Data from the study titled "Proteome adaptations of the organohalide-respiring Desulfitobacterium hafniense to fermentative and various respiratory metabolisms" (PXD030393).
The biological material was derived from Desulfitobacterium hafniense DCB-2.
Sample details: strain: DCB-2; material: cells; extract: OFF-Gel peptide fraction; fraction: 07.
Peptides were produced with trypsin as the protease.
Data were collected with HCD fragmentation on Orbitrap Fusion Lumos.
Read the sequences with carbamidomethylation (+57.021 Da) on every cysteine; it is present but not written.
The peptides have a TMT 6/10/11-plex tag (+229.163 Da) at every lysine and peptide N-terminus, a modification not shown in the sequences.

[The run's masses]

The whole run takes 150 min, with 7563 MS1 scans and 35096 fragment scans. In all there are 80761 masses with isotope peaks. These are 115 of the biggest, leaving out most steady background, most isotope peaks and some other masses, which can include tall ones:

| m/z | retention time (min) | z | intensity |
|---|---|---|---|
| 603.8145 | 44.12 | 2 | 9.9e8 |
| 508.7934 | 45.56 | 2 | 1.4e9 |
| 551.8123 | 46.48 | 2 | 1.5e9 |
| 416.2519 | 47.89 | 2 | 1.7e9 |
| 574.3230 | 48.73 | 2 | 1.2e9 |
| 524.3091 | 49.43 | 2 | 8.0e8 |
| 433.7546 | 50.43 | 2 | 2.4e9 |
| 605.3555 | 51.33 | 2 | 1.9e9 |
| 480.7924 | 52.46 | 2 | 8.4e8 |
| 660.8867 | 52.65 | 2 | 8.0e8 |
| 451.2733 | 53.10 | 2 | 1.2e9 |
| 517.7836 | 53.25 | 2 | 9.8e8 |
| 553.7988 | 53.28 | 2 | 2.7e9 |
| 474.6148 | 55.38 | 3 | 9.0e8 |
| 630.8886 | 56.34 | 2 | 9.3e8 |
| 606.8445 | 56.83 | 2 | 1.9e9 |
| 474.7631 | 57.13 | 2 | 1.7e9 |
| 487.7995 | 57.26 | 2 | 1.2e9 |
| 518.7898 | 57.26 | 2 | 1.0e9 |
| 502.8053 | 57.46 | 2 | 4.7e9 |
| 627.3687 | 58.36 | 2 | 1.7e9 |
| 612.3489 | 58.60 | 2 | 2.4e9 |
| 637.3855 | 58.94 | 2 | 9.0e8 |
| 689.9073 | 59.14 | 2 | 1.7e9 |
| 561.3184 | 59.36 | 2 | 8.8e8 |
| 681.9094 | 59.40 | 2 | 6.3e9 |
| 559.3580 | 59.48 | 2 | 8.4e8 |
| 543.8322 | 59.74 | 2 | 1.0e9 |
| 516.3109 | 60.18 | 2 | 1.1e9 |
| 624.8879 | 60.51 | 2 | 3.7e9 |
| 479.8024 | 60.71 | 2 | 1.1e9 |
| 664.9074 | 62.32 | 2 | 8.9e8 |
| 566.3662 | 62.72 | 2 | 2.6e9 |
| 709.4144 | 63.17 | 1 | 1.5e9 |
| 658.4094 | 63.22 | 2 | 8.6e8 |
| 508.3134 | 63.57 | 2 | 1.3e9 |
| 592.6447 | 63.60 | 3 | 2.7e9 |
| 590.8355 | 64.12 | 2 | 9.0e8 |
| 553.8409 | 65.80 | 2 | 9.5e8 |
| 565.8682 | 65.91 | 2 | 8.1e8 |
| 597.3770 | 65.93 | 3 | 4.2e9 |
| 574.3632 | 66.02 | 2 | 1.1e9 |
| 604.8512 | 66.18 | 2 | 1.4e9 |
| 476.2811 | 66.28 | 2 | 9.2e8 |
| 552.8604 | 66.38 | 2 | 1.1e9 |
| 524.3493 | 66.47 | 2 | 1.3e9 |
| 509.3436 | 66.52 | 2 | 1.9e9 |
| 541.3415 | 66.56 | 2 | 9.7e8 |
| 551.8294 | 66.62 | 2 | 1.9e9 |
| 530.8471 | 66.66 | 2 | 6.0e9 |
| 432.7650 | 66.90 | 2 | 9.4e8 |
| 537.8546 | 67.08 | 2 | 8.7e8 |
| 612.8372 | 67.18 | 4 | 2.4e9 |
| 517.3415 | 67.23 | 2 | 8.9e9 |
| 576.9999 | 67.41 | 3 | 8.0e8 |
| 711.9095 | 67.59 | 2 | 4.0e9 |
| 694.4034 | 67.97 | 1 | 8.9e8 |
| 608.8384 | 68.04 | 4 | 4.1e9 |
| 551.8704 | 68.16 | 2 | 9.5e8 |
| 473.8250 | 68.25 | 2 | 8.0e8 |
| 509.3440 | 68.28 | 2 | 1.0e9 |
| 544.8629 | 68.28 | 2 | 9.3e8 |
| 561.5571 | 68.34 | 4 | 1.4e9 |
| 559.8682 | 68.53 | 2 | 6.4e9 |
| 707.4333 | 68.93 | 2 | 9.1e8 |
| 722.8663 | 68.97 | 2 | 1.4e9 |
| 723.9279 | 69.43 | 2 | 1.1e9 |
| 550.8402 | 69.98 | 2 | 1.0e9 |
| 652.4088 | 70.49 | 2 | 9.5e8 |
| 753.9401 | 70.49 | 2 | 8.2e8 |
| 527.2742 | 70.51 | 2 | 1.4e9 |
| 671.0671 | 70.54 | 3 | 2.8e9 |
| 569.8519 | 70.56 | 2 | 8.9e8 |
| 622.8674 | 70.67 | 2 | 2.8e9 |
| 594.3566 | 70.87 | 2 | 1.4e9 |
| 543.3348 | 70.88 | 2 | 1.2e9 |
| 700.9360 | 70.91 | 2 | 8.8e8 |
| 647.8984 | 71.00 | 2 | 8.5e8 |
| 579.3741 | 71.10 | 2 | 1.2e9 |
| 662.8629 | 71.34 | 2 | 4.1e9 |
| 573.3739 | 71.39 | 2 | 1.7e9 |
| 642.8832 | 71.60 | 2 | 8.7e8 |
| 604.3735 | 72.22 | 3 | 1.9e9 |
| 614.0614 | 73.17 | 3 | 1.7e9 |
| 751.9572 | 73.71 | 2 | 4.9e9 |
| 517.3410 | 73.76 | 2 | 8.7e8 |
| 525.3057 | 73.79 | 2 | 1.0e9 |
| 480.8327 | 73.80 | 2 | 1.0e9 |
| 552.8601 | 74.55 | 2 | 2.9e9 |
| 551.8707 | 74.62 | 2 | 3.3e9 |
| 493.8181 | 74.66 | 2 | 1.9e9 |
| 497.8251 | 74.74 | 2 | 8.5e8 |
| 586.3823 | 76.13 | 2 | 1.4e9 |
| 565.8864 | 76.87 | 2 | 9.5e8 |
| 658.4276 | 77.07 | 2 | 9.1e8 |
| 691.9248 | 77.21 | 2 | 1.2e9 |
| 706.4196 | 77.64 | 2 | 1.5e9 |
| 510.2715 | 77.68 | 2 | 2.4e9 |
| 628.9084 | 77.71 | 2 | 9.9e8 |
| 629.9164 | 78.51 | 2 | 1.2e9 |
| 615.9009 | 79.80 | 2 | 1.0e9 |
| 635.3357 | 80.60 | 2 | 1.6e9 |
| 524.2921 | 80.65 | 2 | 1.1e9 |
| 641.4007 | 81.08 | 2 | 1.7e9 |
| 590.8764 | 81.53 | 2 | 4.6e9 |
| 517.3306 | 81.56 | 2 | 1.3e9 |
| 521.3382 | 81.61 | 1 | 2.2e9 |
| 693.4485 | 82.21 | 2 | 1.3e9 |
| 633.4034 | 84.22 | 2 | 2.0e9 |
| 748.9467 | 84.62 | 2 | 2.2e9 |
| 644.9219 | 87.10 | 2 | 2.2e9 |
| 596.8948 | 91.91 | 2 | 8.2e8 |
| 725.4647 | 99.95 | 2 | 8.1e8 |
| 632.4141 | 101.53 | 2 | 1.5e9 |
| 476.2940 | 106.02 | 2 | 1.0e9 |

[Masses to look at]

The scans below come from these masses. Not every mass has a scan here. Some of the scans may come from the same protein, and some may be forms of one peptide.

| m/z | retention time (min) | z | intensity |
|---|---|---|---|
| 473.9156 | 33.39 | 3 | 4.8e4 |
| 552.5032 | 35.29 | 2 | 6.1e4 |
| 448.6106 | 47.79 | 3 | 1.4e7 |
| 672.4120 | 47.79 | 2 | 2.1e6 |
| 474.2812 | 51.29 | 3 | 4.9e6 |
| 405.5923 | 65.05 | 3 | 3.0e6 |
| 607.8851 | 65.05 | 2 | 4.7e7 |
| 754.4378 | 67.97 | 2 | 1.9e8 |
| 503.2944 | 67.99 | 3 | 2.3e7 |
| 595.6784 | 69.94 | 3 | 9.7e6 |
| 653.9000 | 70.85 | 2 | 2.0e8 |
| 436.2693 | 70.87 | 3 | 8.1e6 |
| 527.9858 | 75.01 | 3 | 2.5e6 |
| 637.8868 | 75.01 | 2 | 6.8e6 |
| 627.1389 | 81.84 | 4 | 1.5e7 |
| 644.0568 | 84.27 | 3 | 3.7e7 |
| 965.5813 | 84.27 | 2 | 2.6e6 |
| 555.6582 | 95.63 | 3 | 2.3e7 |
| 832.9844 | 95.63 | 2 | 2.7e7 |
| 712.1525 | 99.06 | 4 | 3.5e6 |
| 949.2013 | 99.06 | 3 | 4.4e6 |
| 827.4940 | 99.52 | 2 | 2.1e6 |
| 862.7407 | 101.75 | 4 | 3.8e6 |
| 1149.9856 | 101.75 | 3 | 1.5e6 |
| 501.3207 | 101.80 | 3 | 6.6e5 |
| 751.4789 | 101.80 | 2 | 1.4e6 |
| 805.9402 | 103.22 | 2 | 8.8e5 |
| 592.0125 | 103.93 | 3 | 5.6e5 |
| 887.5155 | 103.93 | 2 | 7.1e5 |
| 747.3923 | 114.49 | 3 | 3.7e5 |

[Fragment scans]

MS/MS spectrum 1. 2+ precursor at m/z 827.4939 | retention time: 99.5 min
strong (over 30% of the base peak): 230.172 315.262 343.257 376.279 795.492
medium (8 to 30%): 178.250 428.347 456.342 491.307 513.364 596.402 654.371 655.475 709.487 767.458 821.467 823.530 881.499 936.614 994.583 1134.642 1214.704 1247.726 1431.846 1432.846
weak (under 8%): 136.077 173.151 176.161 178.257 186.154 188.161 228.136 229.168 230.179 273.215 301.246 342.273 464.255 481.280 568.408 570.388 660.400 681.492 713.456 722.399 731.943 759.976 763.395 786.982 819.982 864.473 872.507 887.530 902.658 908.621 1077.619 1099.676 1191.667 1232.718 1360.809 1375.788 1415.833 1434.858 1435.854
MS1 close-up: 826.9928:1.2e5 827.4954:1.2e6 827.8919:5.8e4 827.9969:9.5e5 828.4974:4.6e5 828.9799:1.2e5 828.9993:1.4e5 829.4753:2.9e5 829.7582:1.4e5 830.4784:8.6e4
What each peak is: 376.279 = y1, 491.307 = y2, 654.371 = y3, 767.458 = y4, 881.499 = y5, 994.583 = y6, 343.257 = b1, 456.342 = b2, 513.364 = b3, 660.400 = b4, 887.530 = b6, 864.473 = y5-NH3, 1077.619 = y7-CH4SO, 1134.642 = y8-CH4SO, 1247.726 = y9-CH4SO, 596.402 = b4-CH4SO, 709.487 = b5-CH4SO, 823.530 = b6-CH4SO, 936.614 = b7-CH4SO, 1099.676 = b8-CH4SO, 1214.704 = b9-CH4SO, 315.262 = a1, 428.347 = a2, 795.492 = precursor-CH4SO²⁺, 136.077 = Imm-Y, 230.172 = intact tag
Likeliest peptide: IIGM(ox)INIYDK
Probability: 99%

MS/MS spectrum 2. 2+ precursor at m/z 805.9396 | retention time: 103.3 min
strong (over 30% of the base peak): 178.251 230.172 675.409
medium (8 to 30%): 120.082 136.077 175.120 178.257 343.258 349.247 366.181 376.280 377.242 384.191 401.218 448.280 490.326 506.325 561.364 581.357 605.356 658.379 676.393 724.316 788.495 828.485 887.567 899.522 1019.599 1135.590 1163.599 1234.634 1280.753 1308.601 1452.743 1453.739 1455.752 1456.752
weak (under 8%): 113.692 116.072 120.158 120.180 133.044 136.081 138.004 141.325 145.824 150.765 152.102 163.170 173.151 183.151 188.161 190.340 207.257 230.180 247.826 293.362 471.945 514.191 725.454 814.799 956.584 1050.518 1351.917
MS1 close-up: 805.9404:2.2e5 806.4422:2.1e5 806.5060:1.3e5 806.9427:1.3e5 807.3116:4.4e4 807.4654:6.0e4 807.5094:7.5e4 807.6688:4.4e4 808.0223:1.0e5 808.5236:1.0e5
What each peak is: 175.120 = y1, 401.218 = y3, 724.316 = y5, 1050.518 = y8, 1163.599 = y9, 1234.634 = y10, 377.242 = b1, 448.280 = b2, 561.364 = b3, 675.409 = b4, 788.495 = b5, 887.567 = b6, 384.191 = y3-NH3, 658.379 = b4-NH3, 349.247 = a1, 120.082 = Imm-F, 133.044 = Imm-C(cam), 136.077 = Imm-Y, 230.172 = intact tag
Likeliest peptide: FALNLVCYPER
Probability: 99%

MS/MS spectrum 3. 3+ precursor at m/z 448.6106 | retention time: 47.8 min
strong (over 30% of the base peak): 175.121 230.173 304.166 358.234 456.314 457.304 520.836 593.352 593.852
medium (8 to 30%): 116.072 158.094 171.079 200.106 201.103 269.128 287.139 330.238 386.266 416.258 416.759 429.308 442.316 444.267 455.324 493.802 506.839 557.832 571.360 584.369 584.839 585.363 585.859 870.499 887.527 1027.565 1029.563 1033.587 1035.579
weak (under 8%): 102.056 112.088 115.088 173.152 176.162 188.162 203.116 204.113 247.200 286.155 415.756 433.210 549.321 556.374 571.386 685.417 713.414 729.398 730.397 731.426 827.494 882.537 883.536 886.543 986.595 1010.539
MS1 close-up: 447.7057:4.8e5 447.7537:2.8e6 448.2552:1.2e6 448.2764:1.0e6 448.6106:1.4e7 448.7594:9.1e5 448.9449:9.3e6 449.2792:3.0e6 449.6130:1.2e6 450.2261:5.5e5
What each peak is: 175.121 = y1, 304.166 = y2, 433.210 = y3, 887.527 = y5, 444.267 = y5²⁺, 986.595 = y6, 493.802 = y6²⁺, 358.234 = b1, 457.304 = b2, 456.314 = b4²⁺, 520.836 = b5²⁺, 585.363 = b6²⁺, 158.094 = y1-NH3, 286.155 = y2-H2O, 287.139 = y2-NH3, 870.499 = y5-NH3, 330.238 = a1, 429.308 = a2, 455.324 = internal PK, 584.369 = internal PKE, 713.414 = internal PKEE, 102.056 = Imm-E, 112.088 = Imm-R-NH3, 230.173 = intact tag, 585.859 = b6²⁺ isotope
Likeliest peptide: QVPKEER
Probability: 95%

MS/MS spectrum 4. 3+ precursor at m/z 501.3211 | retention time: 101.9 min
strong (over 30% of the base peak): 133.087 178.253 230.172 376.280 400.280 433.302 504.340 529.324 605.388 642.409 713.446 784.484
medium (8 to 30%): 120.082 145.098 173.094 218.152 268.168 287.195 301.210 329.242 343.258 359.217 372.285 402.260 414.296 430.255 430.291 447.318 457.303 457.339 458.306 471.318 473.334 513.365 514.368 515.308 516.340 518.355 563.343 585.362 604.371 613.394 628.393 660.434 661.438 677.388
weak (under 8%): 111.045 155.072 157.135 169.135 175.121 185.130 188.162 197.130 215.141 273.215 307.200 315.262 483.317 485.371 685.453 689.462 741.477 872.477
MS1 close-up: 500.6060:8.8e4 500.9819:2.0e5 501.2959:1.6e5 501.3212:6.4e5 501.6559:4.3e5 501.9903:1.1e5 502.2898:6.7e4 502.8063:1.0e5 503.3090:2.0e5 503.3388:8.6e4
What each peak is: 376.280 = y1, 433.302 = y2, 504.340 = y3, 605.388 = y4, 359.217 = b1, 430.255 = b2, 529.324 = b3, 642.409 = b4, 713.446 = b5, 784.484 = b6, 402.260 = a2, 685.453 = a5, 145.098 = internal TA-CO, 157.135 = internal LA-CO, 173.094 = internal TA, 185.130 = internal LA, 197.130 = internal LT-H2O, 215.141 = internal LT, 230.172 = intact tag
Likeliest peptide: EAVLAALTAGK
Probability: 99%

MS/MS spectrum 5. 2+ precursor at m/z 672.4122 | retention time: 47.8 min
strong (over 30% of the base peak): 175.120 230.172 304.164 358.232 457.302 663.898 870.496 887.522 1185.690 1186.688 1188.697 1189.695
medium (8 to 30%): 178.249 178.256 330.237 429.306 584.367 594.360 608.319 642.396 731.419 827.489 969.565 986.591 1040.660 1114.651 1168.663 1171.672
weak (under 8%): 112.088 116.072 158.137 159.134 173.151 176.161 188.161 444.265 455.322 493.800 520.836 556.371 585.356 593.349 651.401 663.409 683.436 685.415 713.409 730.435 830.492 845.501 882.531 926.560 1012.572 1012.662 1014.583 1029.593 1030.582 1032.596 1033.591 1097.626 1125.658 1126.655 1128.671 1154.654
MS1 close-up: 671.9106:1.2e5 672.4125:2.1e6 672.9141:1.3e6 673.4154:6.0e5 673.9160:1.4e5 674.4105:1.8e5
Same neutral mass as scan 3, at another charge and at about the same time. The peaks in common include scan 3's b5²⁺, b6²⁺, y1, y2, y5, y5²⁺, y6 and y6²⁺.
What each peak is: 175.120 = y1, 304.164 = y2, 887.522 = y5, 444.265 = y5²⁺, 986.591 = y6, 493.800 = y6²⁺, 358.232 = b1, 457.302 = b2, 1040.660 = b5, 520.836 = b5²⁺, 585.356 = b6²⁺, 870.496 = y5-NH3, 969.565 = y6-NH3, 330.237 = a1, 429.306 = a2, 1012.662 = a5, 663.409 = precursor-H2O²⁺, 663.898 = precursor-NH3²⁺, 584.367 = internal PKE, 683.436 = internal VPKE, 713.409 = internal PKEE, 112.088 = Imm-R-NH3, 230.172 = intact tag
Likeliest peptide: QVPKEER
Probability: 75%

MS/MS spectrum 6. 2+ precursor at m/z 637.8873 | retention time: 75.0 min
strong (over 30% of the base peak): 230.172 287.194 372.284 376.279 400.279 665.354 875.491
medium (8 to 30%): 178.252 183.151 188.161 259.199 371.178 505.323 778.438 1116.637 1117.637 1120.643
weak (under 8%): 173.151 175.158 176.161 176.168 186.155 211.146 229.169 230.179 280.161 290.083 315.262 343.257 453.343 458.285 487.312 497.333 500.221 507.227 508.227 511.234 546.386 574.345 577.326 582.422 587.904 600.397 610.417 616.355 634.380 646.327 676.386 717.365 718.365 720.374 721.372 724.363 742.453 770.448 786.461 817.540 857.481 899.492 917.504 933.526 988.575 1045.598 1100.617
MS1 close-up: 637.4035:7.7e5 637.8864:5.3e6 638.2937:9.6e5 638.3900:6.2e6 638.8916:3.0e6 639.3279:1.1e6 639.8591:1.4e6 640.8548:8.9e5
What each peak is: 376.279 = y1, 505.323 = y2, 665.354 = y3, 778.438 = y4, 875.491 = y5, 988.575 = y6, 287.194 = b1, 400.279 = b2, 497.333 = b3, 610.417 = b4, 770.448 = b5, 899.492 = b6, 487.312 = y2-H2O, 857.481 = y5-H2O, 259.199 = a1, 372.284 = a2, 582.422 = a4, 742.453 = a5, 183.151 = internal IP-CO, 211.146 = internal IP, 290.083 = internal CE, 371.178 = internal PIC, 500.221 = internal PICE, 230.172 = intact tag
Likeliest peptide: GIPICEK
Probability: 99%

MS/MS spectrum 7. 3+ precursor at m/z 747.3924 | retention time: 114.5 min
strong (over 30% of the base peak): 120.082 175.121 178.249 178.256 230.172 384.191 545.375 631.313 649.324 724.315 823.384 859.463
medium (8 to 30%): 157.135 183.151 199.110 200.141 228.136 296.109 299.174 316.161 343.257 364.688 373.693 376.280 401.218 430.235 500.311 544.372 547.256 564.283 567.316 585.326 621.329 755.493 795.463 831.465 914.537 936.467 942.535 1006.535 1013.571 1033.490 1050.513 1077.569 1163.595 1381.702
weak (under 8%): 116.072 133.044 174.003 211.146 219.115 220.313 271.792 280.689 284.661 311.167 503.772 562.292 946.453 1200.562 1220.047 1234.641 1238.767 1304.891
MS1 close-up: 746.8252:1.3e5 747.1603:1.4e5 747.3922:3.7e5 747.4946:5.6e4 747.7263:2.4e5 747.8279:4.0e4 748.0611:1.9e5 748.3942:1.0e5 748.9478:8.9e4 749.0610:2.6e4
Relative to scan 2, the neutral mass is about 629.29 Da heavier. The peaks in common include that scan's y1, y3, y5, y8, y9 and y10. Shifted by that mass: that scan's b1 to 1006.535 (b8 here), b2 to 1077.569 (b9 here).
What each peak is: 175.121 = y1, 401.218 = y3, 564.283 = y4, 724.315 = y5, 823.384 = y6, 936.467 = y7, 1050.513 = y8, 1163.595 = y9, 1234.641 = y10, 1381.702 = y11, 562.292 = b4, 649.324 = b5, 859.463 = b7, 1006.535 = b8, 1077.569 = b9, 384.191 = y3-NH3, 547.256 = y4-NH3, 1033.490 = y8-NH3, 430.235 = b2-H2O, 585.326 = b5-CH4SO, 631.313 = b5-H2O, 795.463 = b7-CH4SO, 942.535 = b8-CH4SO, 1013.571 = b9-CH4SO, 621.329 = a5, 831.465 = a7, 183.151 = internal PL-CO, 200.141 = internal LN-CO, 211.146 = internal PL, 219.115 = internal FA, 228.136 = internal LN, 299.174 = internal ALN, 120.082 = Imm-F, 133.044 = Imm-C(cam), 230.172 = intact tag
Likeliest peptide: AM(ox)GGSPLFALNLVCYPER
Probability: 99%

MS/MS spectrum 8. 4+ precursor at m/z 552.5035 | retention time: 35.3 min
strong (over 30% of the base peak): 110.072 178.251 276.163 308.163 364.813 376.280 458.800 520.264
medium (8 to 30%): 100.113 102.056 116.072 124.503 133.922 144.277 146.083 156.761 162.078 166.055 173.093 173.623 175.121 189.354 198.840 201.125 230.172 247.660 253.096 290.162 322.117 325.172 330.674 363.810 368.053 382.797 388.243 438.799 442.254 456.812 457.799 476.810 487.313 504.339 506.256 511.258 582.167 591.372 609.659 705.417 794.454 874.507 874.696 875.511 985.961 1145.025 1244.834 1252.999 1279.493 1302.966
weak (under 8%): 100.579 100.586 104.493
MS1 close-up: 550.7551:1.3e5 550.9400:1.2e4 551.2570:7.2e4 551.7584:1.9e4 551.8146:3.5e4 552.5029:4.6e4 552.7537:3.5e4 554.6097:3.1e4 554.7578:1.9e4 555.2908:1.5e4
What each peak is: -
Likeliest peptide: not identified

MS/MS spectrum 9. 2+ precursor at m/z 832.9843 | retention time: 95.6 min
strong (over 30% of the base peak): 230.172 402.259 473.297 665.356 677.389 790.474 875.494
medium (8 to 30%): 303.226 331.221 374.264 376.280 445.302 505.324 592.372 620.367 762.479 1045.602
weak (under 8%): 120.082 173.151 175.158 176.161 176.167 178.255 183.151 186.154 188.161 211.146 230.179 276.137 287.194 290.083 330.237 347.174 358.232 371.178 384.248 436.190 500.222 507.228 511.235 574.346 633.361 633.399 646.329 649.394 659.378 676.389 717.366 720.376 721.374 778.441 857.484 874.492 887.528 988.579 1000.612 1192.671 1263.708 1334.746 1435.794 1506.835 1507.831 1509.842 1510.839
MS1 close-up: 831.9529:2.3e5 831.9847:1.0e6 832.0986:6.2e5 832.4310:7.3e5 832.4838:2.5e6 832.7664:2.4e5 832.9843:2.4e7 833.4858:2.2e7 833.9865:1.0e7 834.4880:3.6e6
Compared with scan 6, this peptide measures about 390.19 Da heavier. Recurring here: that scan's y1, y2, y3, y4, y5 and y6. Shifted by that mass: scan 6's b1 to 677.389 (b5 here), b2 to 790.474 (b6 here), b3 to 887.528 (b7 here), b4 to 1000.612 (b8 here).
What each peak is: 376.280 = y1, 505.324 = y2, 665.356 = y3, 778.441 = y4, 875.494 = y5, 988.579 = y6, 1045.602 = y7, 1192.671 = y8, 1263.708 = y9, 1334.746 = y10, 331.221 = b1, 402.259 = b2, 473.297 = b3, 620.367 = b4, 677.389 = b5, 790.474 = b6, 887.528 = b7, 1000.612 = b8, 857.484 = y5-H2O, 384.248 = b2-H2O, 659.378 = b5-H2O, 303.226 = a1, 374.264 = a2, 445.302 = a3, 592.372 = a4, 649.394 = a5, 762.479 = a6, 183.151 = internal IP-CO, 211.146 = internal IP, 276.137 = internal AFG, 290.083 = internal CE, 347.174 = internal AAFG, 371.178 = internal PIC, 500.222 = internal PICE, 120.082 = Imm-F, 230.172 = intact tag
Likeliest peptide: TAAFGIPICEK
Probability: 99%

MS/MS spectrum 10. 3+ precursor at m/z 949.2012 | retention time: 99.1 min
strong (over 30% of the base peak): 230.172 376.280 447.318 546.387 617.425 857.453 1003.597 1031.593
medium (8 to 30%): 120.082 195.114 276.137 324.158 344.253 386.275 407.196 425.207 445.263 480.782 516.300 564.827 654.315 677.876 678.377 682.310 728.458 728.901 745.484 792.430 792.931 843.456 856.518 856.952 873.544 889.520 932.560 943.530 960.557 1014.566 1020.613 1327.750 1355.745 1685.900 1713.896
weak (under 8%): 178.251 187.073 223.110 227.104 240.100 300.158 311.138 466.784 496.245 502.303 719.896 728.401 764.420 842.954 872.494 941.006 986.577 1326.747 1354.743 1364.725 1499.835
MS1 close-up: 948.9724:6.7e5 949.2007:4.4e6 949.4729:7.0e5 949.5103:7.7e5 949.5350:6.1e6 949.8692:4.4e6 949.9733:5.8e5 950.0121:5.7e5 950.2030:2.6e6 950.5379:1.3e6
What each peak is: 376.280 = y1, 447.318 = y2, 546.387 = y3, 617.425 = y4, 745.484 = y5, 873.544 = y6, 1020.613 = y7, 943.530 = y16²⁺, 386.275 = b1, 889.520 = b6, 445.263 = b6²⁺, 960.557 = b7, 480.782 = b7²⁺, 1031.593 = b8, 516.300 = b8²⁺, 564.827 = b9²⁺, 1354.743 = b11, 677.876 = b11²⁺, 728.401 = b12²⁺, 792.430 = b14²⁺, 856.952 = b15²⁺, 728.458 = y5-NH3, 856.518 = y6-NH3, 502.303 = y7-NH3²⁺, 872.494 = b6-NH3, 1014.566 = b8-NH3, 932.560 = a7, 1003.597 = a8, 1326.747 = a11, 187.073 = internal GE, 195.114 = internal PP, 227.104 = internal PE, 276.137 = internal FQ, 300.158 = internal GEL, 324.158 = internal PPE, 407.196 = internal SFAT, 425.207 = internal PPET, 496.245 = internal PPETA, 120.082 = Imm-F, 230.172 = intact tag, 678.377 = b11²⁺ isotope, 728.901 = b12²⁺ isotope, 792.931 = b14²⁺ isotope, 857.453 = b15²⁺ isotope, 1327.750 = a11 isotope, 1355.745 = b11 isotope
Likeliest peptide: RPSFATAAPPETAGELFQQAVAK
Probability: 99%

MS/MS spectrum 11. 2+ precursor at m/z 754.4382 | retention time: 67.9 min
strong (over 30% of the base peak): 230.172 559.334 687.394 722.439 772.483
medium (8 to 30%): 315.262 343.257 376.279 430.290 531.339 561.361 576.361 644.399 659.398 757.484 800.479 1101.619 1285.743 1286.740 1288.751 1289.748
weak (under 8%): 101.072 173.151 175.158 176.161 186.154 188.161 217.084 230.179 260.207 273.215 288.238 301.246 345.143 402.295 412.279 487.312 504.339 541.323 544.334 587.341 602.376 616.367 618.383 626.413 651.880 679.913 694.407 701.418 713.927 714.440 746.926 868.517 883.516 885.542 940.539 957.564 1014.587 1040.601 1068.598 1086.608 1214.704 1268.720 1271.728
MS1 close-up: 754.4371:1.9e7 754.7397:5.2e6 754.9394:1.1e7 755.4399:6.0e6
What each peak is: 376.279 = y1, 504.339 = y2, 561.361 = y3, 343.257 = b1, 430.290 = b2, 559.334 = b3, 687.394 = b4, 800.479 = b5, 487.312 = y2-NH3, 544.334 = y3-NH3, 644.399 = y4-CH4SO, 757.484 = y5-CH4SO, 885.542 = y6-CH4SO, 1014.587 = y7-CH4SO, 1101.619 = y8-CH4SO, 412.279 = b2-H2O, 541.323 = b3-H2O, 883.516 = b6-CH4SO, 940.539 = b7-CH4SO, 1068.598 = b8-CH4SO, 315.262 = a1, 402.295 = a2, 531.339 = a3, 659.398 = a4, 772.483 = a5, 722.439 = precursor-CH4SO²⁺, 345.143 = internal SEQ, 101.072 = Imm-Q, 230.172 = intact tag
Likeliest peptide: LSEQIM(ox)GQK
Probability: 99%

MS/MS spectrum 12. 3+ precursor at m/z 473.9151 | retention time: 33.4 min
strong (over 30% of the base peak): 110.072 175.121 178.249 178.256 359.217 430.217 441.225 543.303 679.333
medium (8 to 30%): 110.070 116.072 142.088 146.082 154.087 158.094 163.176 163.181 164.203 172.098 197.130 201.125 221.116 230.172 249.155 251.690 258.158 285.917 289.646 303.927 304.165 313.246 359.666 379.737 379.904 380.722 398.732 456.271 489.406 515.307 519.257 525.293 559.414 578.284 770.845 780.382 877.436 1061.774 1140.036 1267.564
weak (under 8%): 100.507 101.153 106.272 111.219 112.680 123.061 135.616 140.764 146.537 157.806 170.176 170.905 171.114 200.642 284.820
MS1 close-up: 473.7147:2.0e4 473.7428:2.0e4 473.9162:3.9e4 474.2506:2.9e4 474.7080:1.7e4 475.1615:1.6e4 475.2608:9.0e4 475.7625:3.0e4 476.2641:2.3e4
What each peak is: 175.121 = y1, 304.165 = y2, 441.225 = y3, 221.116 = y3²⁺, 578.284 = y4, 289.646 = y4²⁺, 679.333 = y5, 780.382 = y6, 877.436 = y7, 359.217 = b1, 456.271 = b2, 543.303 = b3, 158.094 = y1-NH3, 430.217 = y7-H2O²⁺, 525.293 = b3-H2O, 515.307 = a3, 110.072 = Imm-H, 230.172 = intact tag
Likeliest peptide: EPSPTTHHQ(deam)R
Probability: 99%

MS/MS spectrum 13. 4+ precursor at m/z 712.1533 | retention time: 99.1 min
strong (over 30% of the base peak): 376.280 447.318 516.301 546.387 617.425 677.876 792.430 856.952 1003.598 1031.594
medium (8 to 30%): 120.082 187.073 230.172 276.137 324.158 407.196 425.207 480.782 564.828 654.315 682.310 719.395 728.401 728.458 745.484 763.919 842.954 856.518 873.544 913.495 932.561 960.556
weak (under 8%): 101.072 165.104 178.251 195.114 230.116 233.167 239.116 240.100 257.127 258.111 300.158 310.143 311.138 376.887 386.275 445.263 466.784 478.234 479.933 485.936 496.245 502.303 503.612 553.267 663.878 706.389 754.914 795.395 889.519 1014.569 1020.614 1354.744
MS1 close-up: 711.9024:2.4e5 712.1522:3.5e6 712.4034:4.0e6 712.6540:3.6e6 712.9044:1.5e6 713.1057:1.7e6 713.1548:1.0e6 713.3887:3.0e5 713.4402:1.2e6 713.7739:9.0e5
The same neutral mass as scan 10, at another charge and at about the same time. The peaks in common include scan 10's b15²⁺, y1, y2, y3, y4, y5, y6 and y7.
What each peak is: 376.280 = y1, 447.318 = y2, 546.387 = y3, 617.425 = y4, 745.484 = y5, 873.544 = y6, 1020.614 = y7, 386.275 = b1, 889.519 = b6, 445.263 = b6²⁺, 960.556 = b7, 480.782 = b7²⁺, 1031.594 = b8, 516.301 = b8²⁺, 564.828 = b9²⁺, 1354.744 = b11, 677.876 = b11²⁺, 728.401 = b12²⁺, 763.919 = b13²⁺, 792.430 = b14²⁺, 856.952 = b15²⁺, 913.495 = b16²⁺, 728.458 = y5-NH3, 856.518 = y6-NH3, 1014.569 = b8-NH3, 719.395 = b12-H2O²⁺, 754.914 = b13-H2O²⁺, 932.561 = a7, 1003.598 = a8, 187.073 = internal GE, 195.114 = internal PP, 230.116 = internal TAG, 240.100 = internal AGE-H2O, 257.127 = internal QQ, 258.111 = internal AGE, 276.137 = internal FQ, 300.158 = internal GEL, 324.158 = internal PPE, 407.196 = internal SFAT, 425.207 = internal PPET, 496.245 = internal PPETA, 553.267 = internal PPETAG, 101.072 = Imm-Q, 120.082 = Imm-F, 230.172 = intact tag
Likeliest peptide: RPSFATAAPPETAGELFQQAVAK
Probability: 99%

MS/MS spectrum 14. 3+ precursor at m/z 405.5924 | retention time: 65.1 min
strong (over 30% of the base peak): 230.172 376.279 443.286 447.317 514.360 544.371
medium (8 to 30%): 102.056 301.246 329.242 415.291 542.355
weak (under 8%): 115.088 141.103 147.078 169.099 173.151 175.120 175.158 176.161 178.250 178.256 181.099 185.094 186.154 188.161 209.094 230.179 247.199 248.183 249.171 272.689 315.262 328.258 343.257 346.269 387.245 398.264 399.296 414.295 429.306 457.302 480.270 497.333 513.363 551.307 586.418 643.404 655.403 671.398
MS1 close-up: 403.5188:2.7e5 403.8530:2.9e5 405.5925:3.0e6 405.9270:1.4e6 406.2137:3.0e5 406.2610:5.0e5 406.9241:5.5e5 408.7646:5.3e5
What each peak is: 376.279 = y1, 447.317 = y2, 544.371 = y3, 272.689 = y3²⁺, 329.242 = b1, 443.286 = b2, 542.355 = b3, 671.398 = b4, 429.306 = y2-H2O, 655.403 = y4-H2O, 301.246 = a1, 415.291 = a2, 514.360 = a3, 643.404 = a4, 141.103 = internal PA-CO, 169.099 = internal PA, 102.056 = Imm-E, 230.172 = intact tag
Likeliest peptide: VNVEPAK
Probability: 95%

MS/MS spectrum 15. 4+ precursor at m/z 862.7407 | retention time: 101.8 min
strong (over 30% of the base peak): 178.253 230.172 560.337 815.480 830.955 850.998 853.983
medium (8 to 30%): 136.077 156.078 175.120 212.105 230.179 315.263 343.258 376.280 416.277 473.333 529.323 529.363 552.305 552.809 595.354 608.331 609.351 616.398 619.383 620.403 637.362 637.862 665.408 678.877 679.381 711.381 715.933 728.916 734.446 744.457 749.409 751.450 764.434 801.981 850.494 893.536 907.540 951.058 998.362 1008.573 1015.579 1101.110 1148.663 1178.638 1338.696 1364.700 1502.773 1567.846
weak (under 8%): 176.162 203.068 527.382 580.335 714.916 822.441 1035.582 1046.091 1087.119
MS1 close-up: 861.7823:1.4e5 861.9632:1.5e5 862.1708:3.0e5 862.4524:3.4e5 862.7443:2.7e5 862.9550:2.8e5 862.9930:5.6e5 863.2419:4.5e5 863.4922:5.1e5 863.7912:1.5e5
What each peak is: 473.333 = y2, 620.403 = y3, 734.446 = y4, 1035.582 = y7, 1148.663 = y8, 608.331 = b3, 560.337 = b6²⁺, 665.408 = b8²⁺, 715.933 = b9²⁺, 751.450 = b10²⁺, 815.480 = b11²⁺, 850.998 = b12²⁺, 907.540 = b13²⁺, 951.058 = b14²⁺, 1008.573 = b15²⁺, 1101.110 = b17²⁺, 580.335 = a3, 619.383 = internal NFK, 136.077 = Imm-Y, 230.172 = intact tag
Likeliest peptide: TNYPGKPLTAQAISDGQVIDSVNFKP
Probability: 99%

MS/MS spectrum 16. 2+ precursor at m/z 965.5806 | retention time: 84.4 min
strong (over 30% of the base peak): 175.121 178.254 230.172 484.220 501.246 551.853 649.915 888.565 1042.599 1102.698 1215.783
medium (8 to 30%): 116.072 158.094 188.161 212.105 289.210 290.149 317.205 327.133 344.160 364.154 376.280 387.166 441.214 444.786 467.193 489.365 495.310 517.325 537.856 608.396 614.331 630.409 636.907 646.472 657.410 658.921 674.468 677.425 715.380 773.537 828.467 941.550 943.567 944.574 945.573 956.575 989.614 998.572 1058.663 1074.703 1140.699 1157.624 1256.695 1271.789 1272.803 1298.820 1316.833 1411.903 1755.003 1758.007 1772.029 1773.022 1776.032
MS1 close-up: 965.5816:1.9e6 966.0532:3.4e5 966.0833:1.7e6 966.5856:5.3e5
What each peak is: 175.121 = y1, 290.149 = y2, 501.246 = y4, 614.331 = y5, 715.380 = y6, 828.467 = y7, 941.550 = y8, 1042.599 = y9, 1157.624 = y10, 1256.695 = y11, 317.205 = b1, 674.468 = b2, 773.537 = b3, 888.565 = b4, 989.614 = b5, 1102.698 = b6, 551.853 = b6²⁺, 1215.783 = b7, 608.396 = b7²⁺, 1316.833 = b8, 658.921 = b8²⁺, 158.094 = y1-NH3, 387.166 = y3-NH3, 484.220 = y4-NH3, 1298.820 = b8-H2O, 649.915 = b8-H2O²⁺, 1411.903 = b9-H2O, 289.210 = a1, 646.472 = a2, 1074.703 = a6, 956.575 = precursor-H2O²⁺, 212.105 = internal PN, 327.133 = internal PND, 230.172 = intact tag
Likeliest peptide: SKVDTLITIPNDR
Probability: 99%

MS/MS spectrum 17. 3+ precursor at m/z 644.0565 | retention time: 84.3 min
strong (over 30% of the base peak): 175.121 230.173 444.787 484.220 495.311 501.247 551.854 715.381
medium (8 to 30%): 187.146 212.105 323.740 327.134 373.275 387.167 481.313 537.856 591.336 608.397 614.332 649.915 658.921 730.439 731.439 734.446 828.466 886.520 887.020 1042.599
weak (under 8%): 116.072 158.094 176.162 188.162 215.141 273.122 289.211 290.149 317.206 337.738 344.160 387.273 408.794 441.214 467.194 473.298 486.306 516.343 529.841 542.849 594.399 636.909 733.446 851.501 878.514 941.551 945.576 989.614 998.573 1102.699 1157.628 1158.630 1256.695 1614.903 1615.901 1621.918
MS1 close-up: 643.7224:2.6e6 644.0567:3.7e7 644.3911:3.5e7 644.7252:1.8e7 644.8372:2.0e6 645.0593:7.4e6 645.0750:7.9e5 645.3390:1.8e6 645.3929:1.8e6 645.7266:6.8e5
Same neutral mass as scan 16, in a different charge state and at about the same time. Shared peaks include that scan's y4, y5, y6, y7, y8, y9, y10 and y11.
What each peak is: 175.121 = y1, 290.149 = y2, 501.247 = y4, 614.332 = y5, 715.381 = y6, 828.466 = y7, 941.551 = y8, 1042.599 = y9, 1157.628 = y10, 1256.695 = y11, 317.206 = b1, 337.738 = b2²⁺, 387.273 = b3²⁺, 444.787 = b4²⁺, 989.614 = b5, 495.311 = b5²⁺, 1102.699 = b6, 551.854 = b6²⁺, 608.397 = b7²⁺, 658.921 = b8²⁺, 158.094 = y1-NH3, 273.122 = y2-NH3, 387.167 = y3-NH3, 484.220 = y4-NH3, 486.306 = b5-H2O²⁺, 542.849 = b6-H2O²⁺, 649.915 = b8-H2O²⁺, 289.211 = a1, 187.146 = internal TL-CO, 212.105 = internal PN, 215.141 = internal TL, 327.134 = internal PND, 230.173 = intact tag, 1158.630 = y10 isotope
Likeliest peptide: SKVDTLITIPNDR
Probability: 99%

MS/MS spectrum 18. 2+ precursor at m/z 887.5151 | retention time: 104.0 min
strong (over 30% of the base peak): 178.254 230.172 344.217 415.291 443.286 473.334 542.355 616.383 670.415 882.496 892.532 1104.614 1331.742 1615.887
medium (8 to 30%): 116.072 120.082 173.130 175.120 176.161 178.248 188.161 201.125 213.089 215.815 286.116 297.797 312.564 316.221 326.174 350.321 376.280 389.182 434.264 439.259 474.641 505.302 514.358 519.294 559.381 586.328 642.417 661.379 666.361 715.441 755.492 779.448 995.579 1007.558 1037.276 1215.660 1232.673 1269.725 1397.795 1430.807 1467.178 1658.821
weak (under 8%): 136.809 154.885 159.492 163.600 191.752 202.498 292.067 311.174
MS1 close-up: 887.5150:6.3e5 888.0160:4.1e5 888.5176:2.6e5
What each peak is: 175.120 = y1, 519.294 = y5, 666.361 = y6, 779.448 = y7, 892.532 = y8, 1007.558 = y9, 1104.614 = y10, 1232.673 = y11, 1331.742 = y12, 1430.807 = y13, 344.217 = b1, 443.286 = b2, 542.355 = b3, 670.415 = b4, 882.496 = b6, 995.579 = b7, 389.182 = y4-NH3, 316.221 = a1, 415.291 = a2, 514.358 = a3, 642.417 = a4, 173.130 = internal IS-CO, 201.125 = internal IS, 213.089 = internal PD, 326.174 = internal PDI, 439.259 = internal PDIL, 586.328 = internal PDILF, 120.082 = Imm-F, 230.172 = intact tag
Likeliest peptide: NVVQPDILFISGSR
Probability: 99%

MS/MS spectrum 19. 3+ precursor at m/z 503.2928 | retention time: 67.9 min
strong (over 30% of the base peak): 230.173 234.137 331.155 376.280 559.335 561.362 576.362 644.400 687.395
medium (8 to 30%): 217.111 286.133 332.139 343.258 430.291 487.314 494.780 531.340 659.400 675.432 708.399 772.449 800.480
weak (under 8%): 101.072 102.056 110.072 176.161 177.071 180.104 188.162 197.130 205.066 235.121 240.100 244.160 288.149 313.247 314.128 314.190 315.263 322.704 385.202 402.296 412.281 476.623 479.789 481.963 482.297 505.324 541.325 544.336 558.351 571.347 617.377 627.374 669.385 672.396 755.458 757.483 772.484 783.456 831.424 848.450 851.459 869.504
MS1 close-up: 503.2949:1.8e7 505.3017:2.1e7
The same neutral mass as scan 11, at another charge and at about the same time. Recurring here: that scan's b1, b2, b3, b4, b5, y1 and y3.
What each peak is: 376.280 = y1, 561.362 = y3, 708.399 = y4, 343.258 = b1, 430.291 = b2, 559.335 = b3, 687.395 = b4, 800.480 = b5, 487.314 = y2-NH3, 244.160 = y2-NH3²⁺, 544.336 = y3-NH3, 644.400 = y4-CH4SO, 757.483 = y5-CH4SO, 412.281 = b2-H2O, 541.325 = b3-H2O, 669.385 = b4-H2O, 783.456 = b5-NH3, 315.263 = a1, 402.296 = a2, 531.340 = a3, 659.400 = a4, 772.484 = a5, 481.963 = precursor-CH4SO³⁺, 177.071 = internal M(ox)G-CO, 205.066 = internal M(ox)G, 101.072 = Imm-Q, 102.056 = Imm-E, 230.173 = intact tag, 482.297 = precursor-CH4SO³⁺ isotope
Likeliest peptide: LSEQIM(ox)GQK
Probability: 99%

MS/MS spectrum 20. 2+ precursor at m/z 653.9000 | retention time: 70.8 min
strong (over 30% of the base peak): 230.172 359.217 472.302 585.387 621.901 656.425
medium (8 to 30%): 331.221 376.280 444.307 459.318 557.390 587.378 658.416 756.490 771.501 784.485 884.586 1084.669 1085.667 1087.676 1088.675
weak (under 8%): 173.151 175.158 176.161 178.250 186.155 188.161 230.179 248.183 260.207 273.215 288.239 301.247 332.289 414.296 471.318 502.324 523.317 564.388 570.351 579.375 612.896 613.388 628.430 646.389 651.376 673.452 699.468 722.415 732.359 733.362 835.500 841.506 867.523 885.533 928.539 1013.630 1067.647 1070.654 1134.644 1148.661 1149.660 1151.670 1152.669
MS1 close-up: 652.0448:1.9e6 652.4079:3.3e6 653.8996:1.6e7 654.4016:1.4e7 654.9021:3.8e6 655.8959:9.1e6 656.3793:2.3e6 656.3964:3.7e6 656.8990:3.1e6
What each peak is: 376.280 = y1, 523.317 = y2, 651.376 = y3, 722.415 = y4, 835.500 = y5, 359.217 = b1, 472.302 = b2, 585.387 = b3, 656.425 = b4, 784.485 = b5, 459.318 = y2-CH4SO, 587.378 = y3-CH4SO, 658.416 = y4-CH4SO, 771.501 = y5-CH4SO, 884.586 = y6-CH4SO, 867.523 = b6-CH4SO, 331.221 = a1, 444.307 = a2, 557.390 = a3, 628.430 = a4, 756.490 = a5, 621.901 = precursor-CH4SO²⁺, 230.172 = intact tag
Likeliest peptide: ELLAQM(ox)K
Probability: 99%

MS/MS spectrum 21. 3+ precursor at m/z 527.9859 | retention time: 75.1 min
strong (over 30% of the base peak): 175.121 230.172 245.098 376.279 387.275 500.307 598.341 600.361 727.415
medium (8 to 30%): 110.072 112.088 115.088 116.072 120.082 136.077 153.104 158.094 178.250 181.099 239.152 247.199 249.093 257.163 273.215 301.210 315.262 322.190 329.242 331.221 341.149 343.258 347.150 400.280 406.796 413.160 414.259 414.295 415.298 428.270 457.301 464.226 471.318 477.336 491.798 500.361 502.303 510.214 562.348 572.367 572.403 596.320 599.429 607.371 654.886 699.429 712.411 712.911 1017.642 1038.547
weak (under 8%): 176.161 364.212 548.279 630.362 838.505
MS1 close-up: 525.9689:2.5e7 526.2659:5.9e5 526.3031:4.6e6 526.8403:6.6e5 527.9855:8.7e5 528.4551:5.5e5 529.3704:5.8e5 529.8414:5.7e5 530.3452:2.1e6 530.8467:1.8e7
What each peak is: 175.121 = y1, 387.275 = y3, 502.303 = y4, 630.362 = y5, 727.415 = y6, 364.212 = y6²⁺, 491.798 = y8²⁺, 343.258 = b1, 471.318 = b2, 600.361 = b3, 699.429 = b4, 428.270 = b5²⁺, 598.341 = b8²⁺, 654.886 = b9²⁺, 158.094 = y1-NH3, 257.163 = y2-NH3, 838.505 = b5-NH3, 315.262 = a1, 572.367 = a3, 341.149 = internal PQD, 112.088 = Imm-R-NH3, 230.172 = intact tag
Likeliest peptide: LQQ(deam)VRPQDIVR
Probability: 98%

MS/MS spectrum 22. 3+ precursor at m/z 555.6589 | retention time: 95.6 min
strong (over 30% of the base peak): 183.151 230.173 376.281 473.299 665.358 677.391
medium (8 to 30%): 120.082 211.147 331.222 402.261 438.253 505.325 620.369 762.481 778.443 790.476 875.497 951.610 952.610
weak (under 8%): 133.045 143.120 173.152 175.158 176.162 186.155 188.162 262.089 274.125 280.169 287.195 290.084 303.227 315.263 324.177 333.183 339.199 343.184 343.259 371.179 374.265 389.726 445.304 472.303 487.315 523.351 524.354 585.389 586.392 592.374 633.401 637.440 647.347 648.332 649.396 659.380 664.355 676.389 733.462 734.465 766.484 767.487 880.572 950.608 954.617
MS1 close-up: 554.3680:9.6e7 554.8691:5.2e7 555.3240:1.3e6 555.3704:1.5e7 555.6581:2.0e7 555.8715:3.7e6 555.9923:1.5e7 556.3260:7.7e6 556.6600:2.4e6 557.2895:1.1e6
Same neutral mass as scan 9, in a different charge state and at about the same time. Shared peaks include scan 9's b4, b5, b6, y1, y2, y3, y4 and y5.
What each peak is: 376.281 = y1, 505.325 = y2, 665.358 = y3, 333.183 = y3²⁺, 778.443 = y4, 389.726 = y4²⁺, 875.497 = y5, 438.253 = y5²⁺, 331.222 = b1, 402.261 = b2, 473.299 = b3, 620.369 = b4, 677.391 = b5, 790.476 = b6, 487.315 = y2-H2O, 647.347 = y3-H2O, 648.332 = y3-NH3, 324.177 = y3-H2O²⁺, 659.380 = b5-H2O, 303.227 = a1, 374.265 = a2, 445.304 = a3, 592.374 = a4, 649.396 = a5, 762.481 = a6, 183.151 = internal IP-CO, 211.147 = internal IP, 262.089 = internal CE-CO, 274.125 = internal IC, 290.084 = internal CE, 371.179 = internal PIC, 120.082 = Imm-F, 133.045 = Imm-C(cam), 230.173 = intact tag
Likeliest peptide: TAAFGIPICEK
Probability: 99%

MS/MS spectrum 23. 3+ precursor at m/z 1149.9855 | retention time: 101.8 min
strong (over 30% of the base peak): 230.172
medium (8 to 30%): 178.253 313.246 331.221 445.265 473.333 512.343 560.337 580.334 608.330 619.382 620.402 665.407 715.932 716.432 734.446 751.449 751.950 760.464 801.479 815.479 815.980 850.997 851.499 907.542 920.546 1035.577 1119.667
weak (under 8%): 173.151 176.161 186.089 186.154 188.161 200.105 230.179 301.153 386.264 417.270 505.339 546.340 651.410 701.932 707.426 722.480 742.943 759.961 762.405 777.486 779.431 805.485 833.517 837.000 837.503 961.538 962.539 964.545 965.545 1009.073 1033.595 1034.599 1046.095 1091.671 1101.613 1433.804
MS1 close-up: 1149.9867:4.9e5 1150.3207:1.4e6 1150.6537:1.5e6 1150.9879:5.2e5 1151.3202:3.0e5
The same neutral mass as scan 15, at another charge and at about the same time. The peaks in common include scan 15's b10²⁺, b11²⁺, b12²⁺, b13²⁺, y2, y3, y4 and y7.
What each peak is: 473.333 = y2, 620.402 = y3, 734.446 = y4, 833.517 = y5, 920.546 = y6, 1035.577 = y7, 331.221 = b1, 445.265 = b2, 608.330 = b3, 762.405 = b5, 1119.667 = b6, 560.337 = b6²⁺, 665.407 = b8²⁺, 715.932 = b9²⁺, 751.449 = b10²⁺, 815.479 = b11²⁺, 850.997 = b12²⁺, 907.542 = b13²⁺, 716.432 = y4-H2O, 742.943 = b10-NH3²⁺, 417.270 = a2, 580.334 = a3, 1091.671 = a6, 186.089 = internal GQ, 200.105 = internal AQ, 301.153 = internal TAQ, 505.339 = internal FK, 512.343 = internal PGK, 619.382 = internal NFK, 722.480 = internal PGKPL, 230.172 = intact tag, 751.950 = b10²⁺ isotope, 815.980 = b11²⁺ isotope, 851.499 = b12²⁺ isotope
Likeliest peptide: TNYPGKPLTAQAISDGQVIDSVNFKP
Probability: 99%

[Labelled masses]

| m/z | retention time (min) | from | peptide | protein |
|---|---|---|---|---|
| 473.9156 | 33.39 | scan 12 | EPSPTTHHQ(deam)R | DNA binding domain protein, excisionase family (B8FRD1) |
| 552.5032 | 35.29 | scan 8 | unknown | - |
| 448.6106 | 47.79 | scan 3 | QVPKEER | ATP-dependent RNA helicase CshA (B8G080) |
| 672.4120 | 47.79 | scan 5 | QVPKEER (uncertain) | ATP-dependent RNA helicase CshA (B8G080), if the peptide is right |
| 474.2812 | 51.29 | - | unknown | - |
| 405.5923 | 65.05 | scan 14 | VNVEPAK | ATP-dependent RNA helicase CshA (B8G080) |
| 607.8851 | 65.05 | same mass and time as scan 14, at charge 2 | VNVEPAK | ATP-dependent RNA helicase CshA (B8G080) |
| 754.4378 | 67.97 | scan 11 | LSEQIM(ox)GQK | Prokaryotic membrane lipoprotein lipid attachment site profile (B8FVQ8) |
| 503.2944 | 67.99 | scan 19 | LSEQIM(ox)GQK | Prokaryotic membrane lipoprotein lipid attachment site profile (B8FVQ8) |
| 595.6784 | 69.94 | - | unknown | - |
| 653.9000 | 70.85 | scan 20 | ELLAQM(ox)K | Prokaryotic membrane lipoprotein lipid attachment site profile (B8FVQ8) |
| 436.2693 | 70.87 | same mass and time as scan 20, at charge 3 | ELLAQM(ox)K | Prokaryotic membrane lipoprotein lipid attachment site profile (B8FVQ8) |
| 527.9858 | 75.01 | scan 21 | LQQ(deam)VRPQDIVR | ATP-dependent RNA helicase CshA (B8G080) |
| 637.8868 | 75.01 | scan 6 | GIPICEK | ATP-dependent RNA helicase CshA (B8G080) |
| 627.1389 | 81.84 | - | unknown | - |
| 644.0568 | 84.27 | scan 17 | SKVDTLITIPNDR | ftsZ |
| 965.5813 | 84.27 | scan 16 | SKVDTLITIPNDR | ftsZ |
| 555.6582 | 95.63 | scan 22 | TAAFGIPICEK | ATP-dependent RNA helicase CshA (B8G080) |
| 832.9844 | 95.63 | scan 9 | TAAFGIPICEK | ATP-dependent RNA helicase CshA (B8G080) |
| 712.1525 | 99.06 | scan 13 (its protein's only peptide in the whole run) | RPSFATAAPPETAGELFQQAVAK | dtd (rests on one peptide) |
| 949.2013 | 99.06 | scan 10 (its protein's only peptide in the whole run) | RPSFATAAPPETAGELFQQAVAK | dtd (rests on one peptide) |
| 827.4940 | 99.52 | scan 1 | IIGM(ox)INIYDK | ATP-dependent RNA helicase CshA (B8G080) |
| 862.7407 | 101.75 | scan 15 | TNYPGKPLTAQAISDGQVIDSVNFKP | Prokaryotic membrane lipoprotein lipid attachment site profile (B8FVQ8) |
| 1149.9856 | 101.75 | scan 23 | TNYPGKPLTAQAISDGQVIDSVNFKP | Prokaryotic membrane lipoprotein lipid attachment site profile (B8FVQ8) |
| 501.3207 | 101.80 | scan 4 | EAVLAALTAGK | DNA binding domain protein, excisionase family (B8FRD1) |
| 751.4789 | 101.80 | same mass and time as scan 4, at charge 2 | EAVLAALTAGK | DNA binding domain protein, excisionase family (B8FRD1) |
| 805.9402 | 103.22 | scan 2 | FALNLVCYPER | selD |
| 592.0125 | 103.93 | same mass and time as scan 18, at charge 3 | NVVQPDILFISGSR | DNA binding domain protein, excisionase family (B8FRD1) |
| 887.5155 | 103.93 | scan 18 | NVVQPDILFISGSR | DNA binding domain protein, excisionase family (B8FRD1) |
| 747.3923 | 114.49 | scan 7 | AM(ox)GGSPLFALNLVCYPER | selD |

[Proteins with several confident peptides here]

- Scans 1, 3, 6, 9, 14, 21 and 22: 6 peptides of ATP-dependent RNA helicase CshA (Dhaf_3118, B8G080). These scans cover residues 58-68, 176-182, 463-473, 485-494 and 522-528 of its 530 residues. Scan 5 may belong here too.
- Scans 2 and 7: 2 peptides of Selenide, water dikinase (selD, B8FWU2). These scans cover residues 89-106 of its 340 residues.
- Scans 4, 12 and 18: 3 peptides of DNA binding domain protein, excisionase family (Dhaf_2009, B8FRD1). These scans cover residues 45-55, 102-111 and 146-159 of its 257 residues.
- Scans 11, 15, 19, 20 and 23: 3 peptides of Prokaryotic membrane lipoprotein lipid attachment site profile (Dhaf_4456, B8FVQ8). These scans cover residues 65-73 and 108-140 of its 140 residues.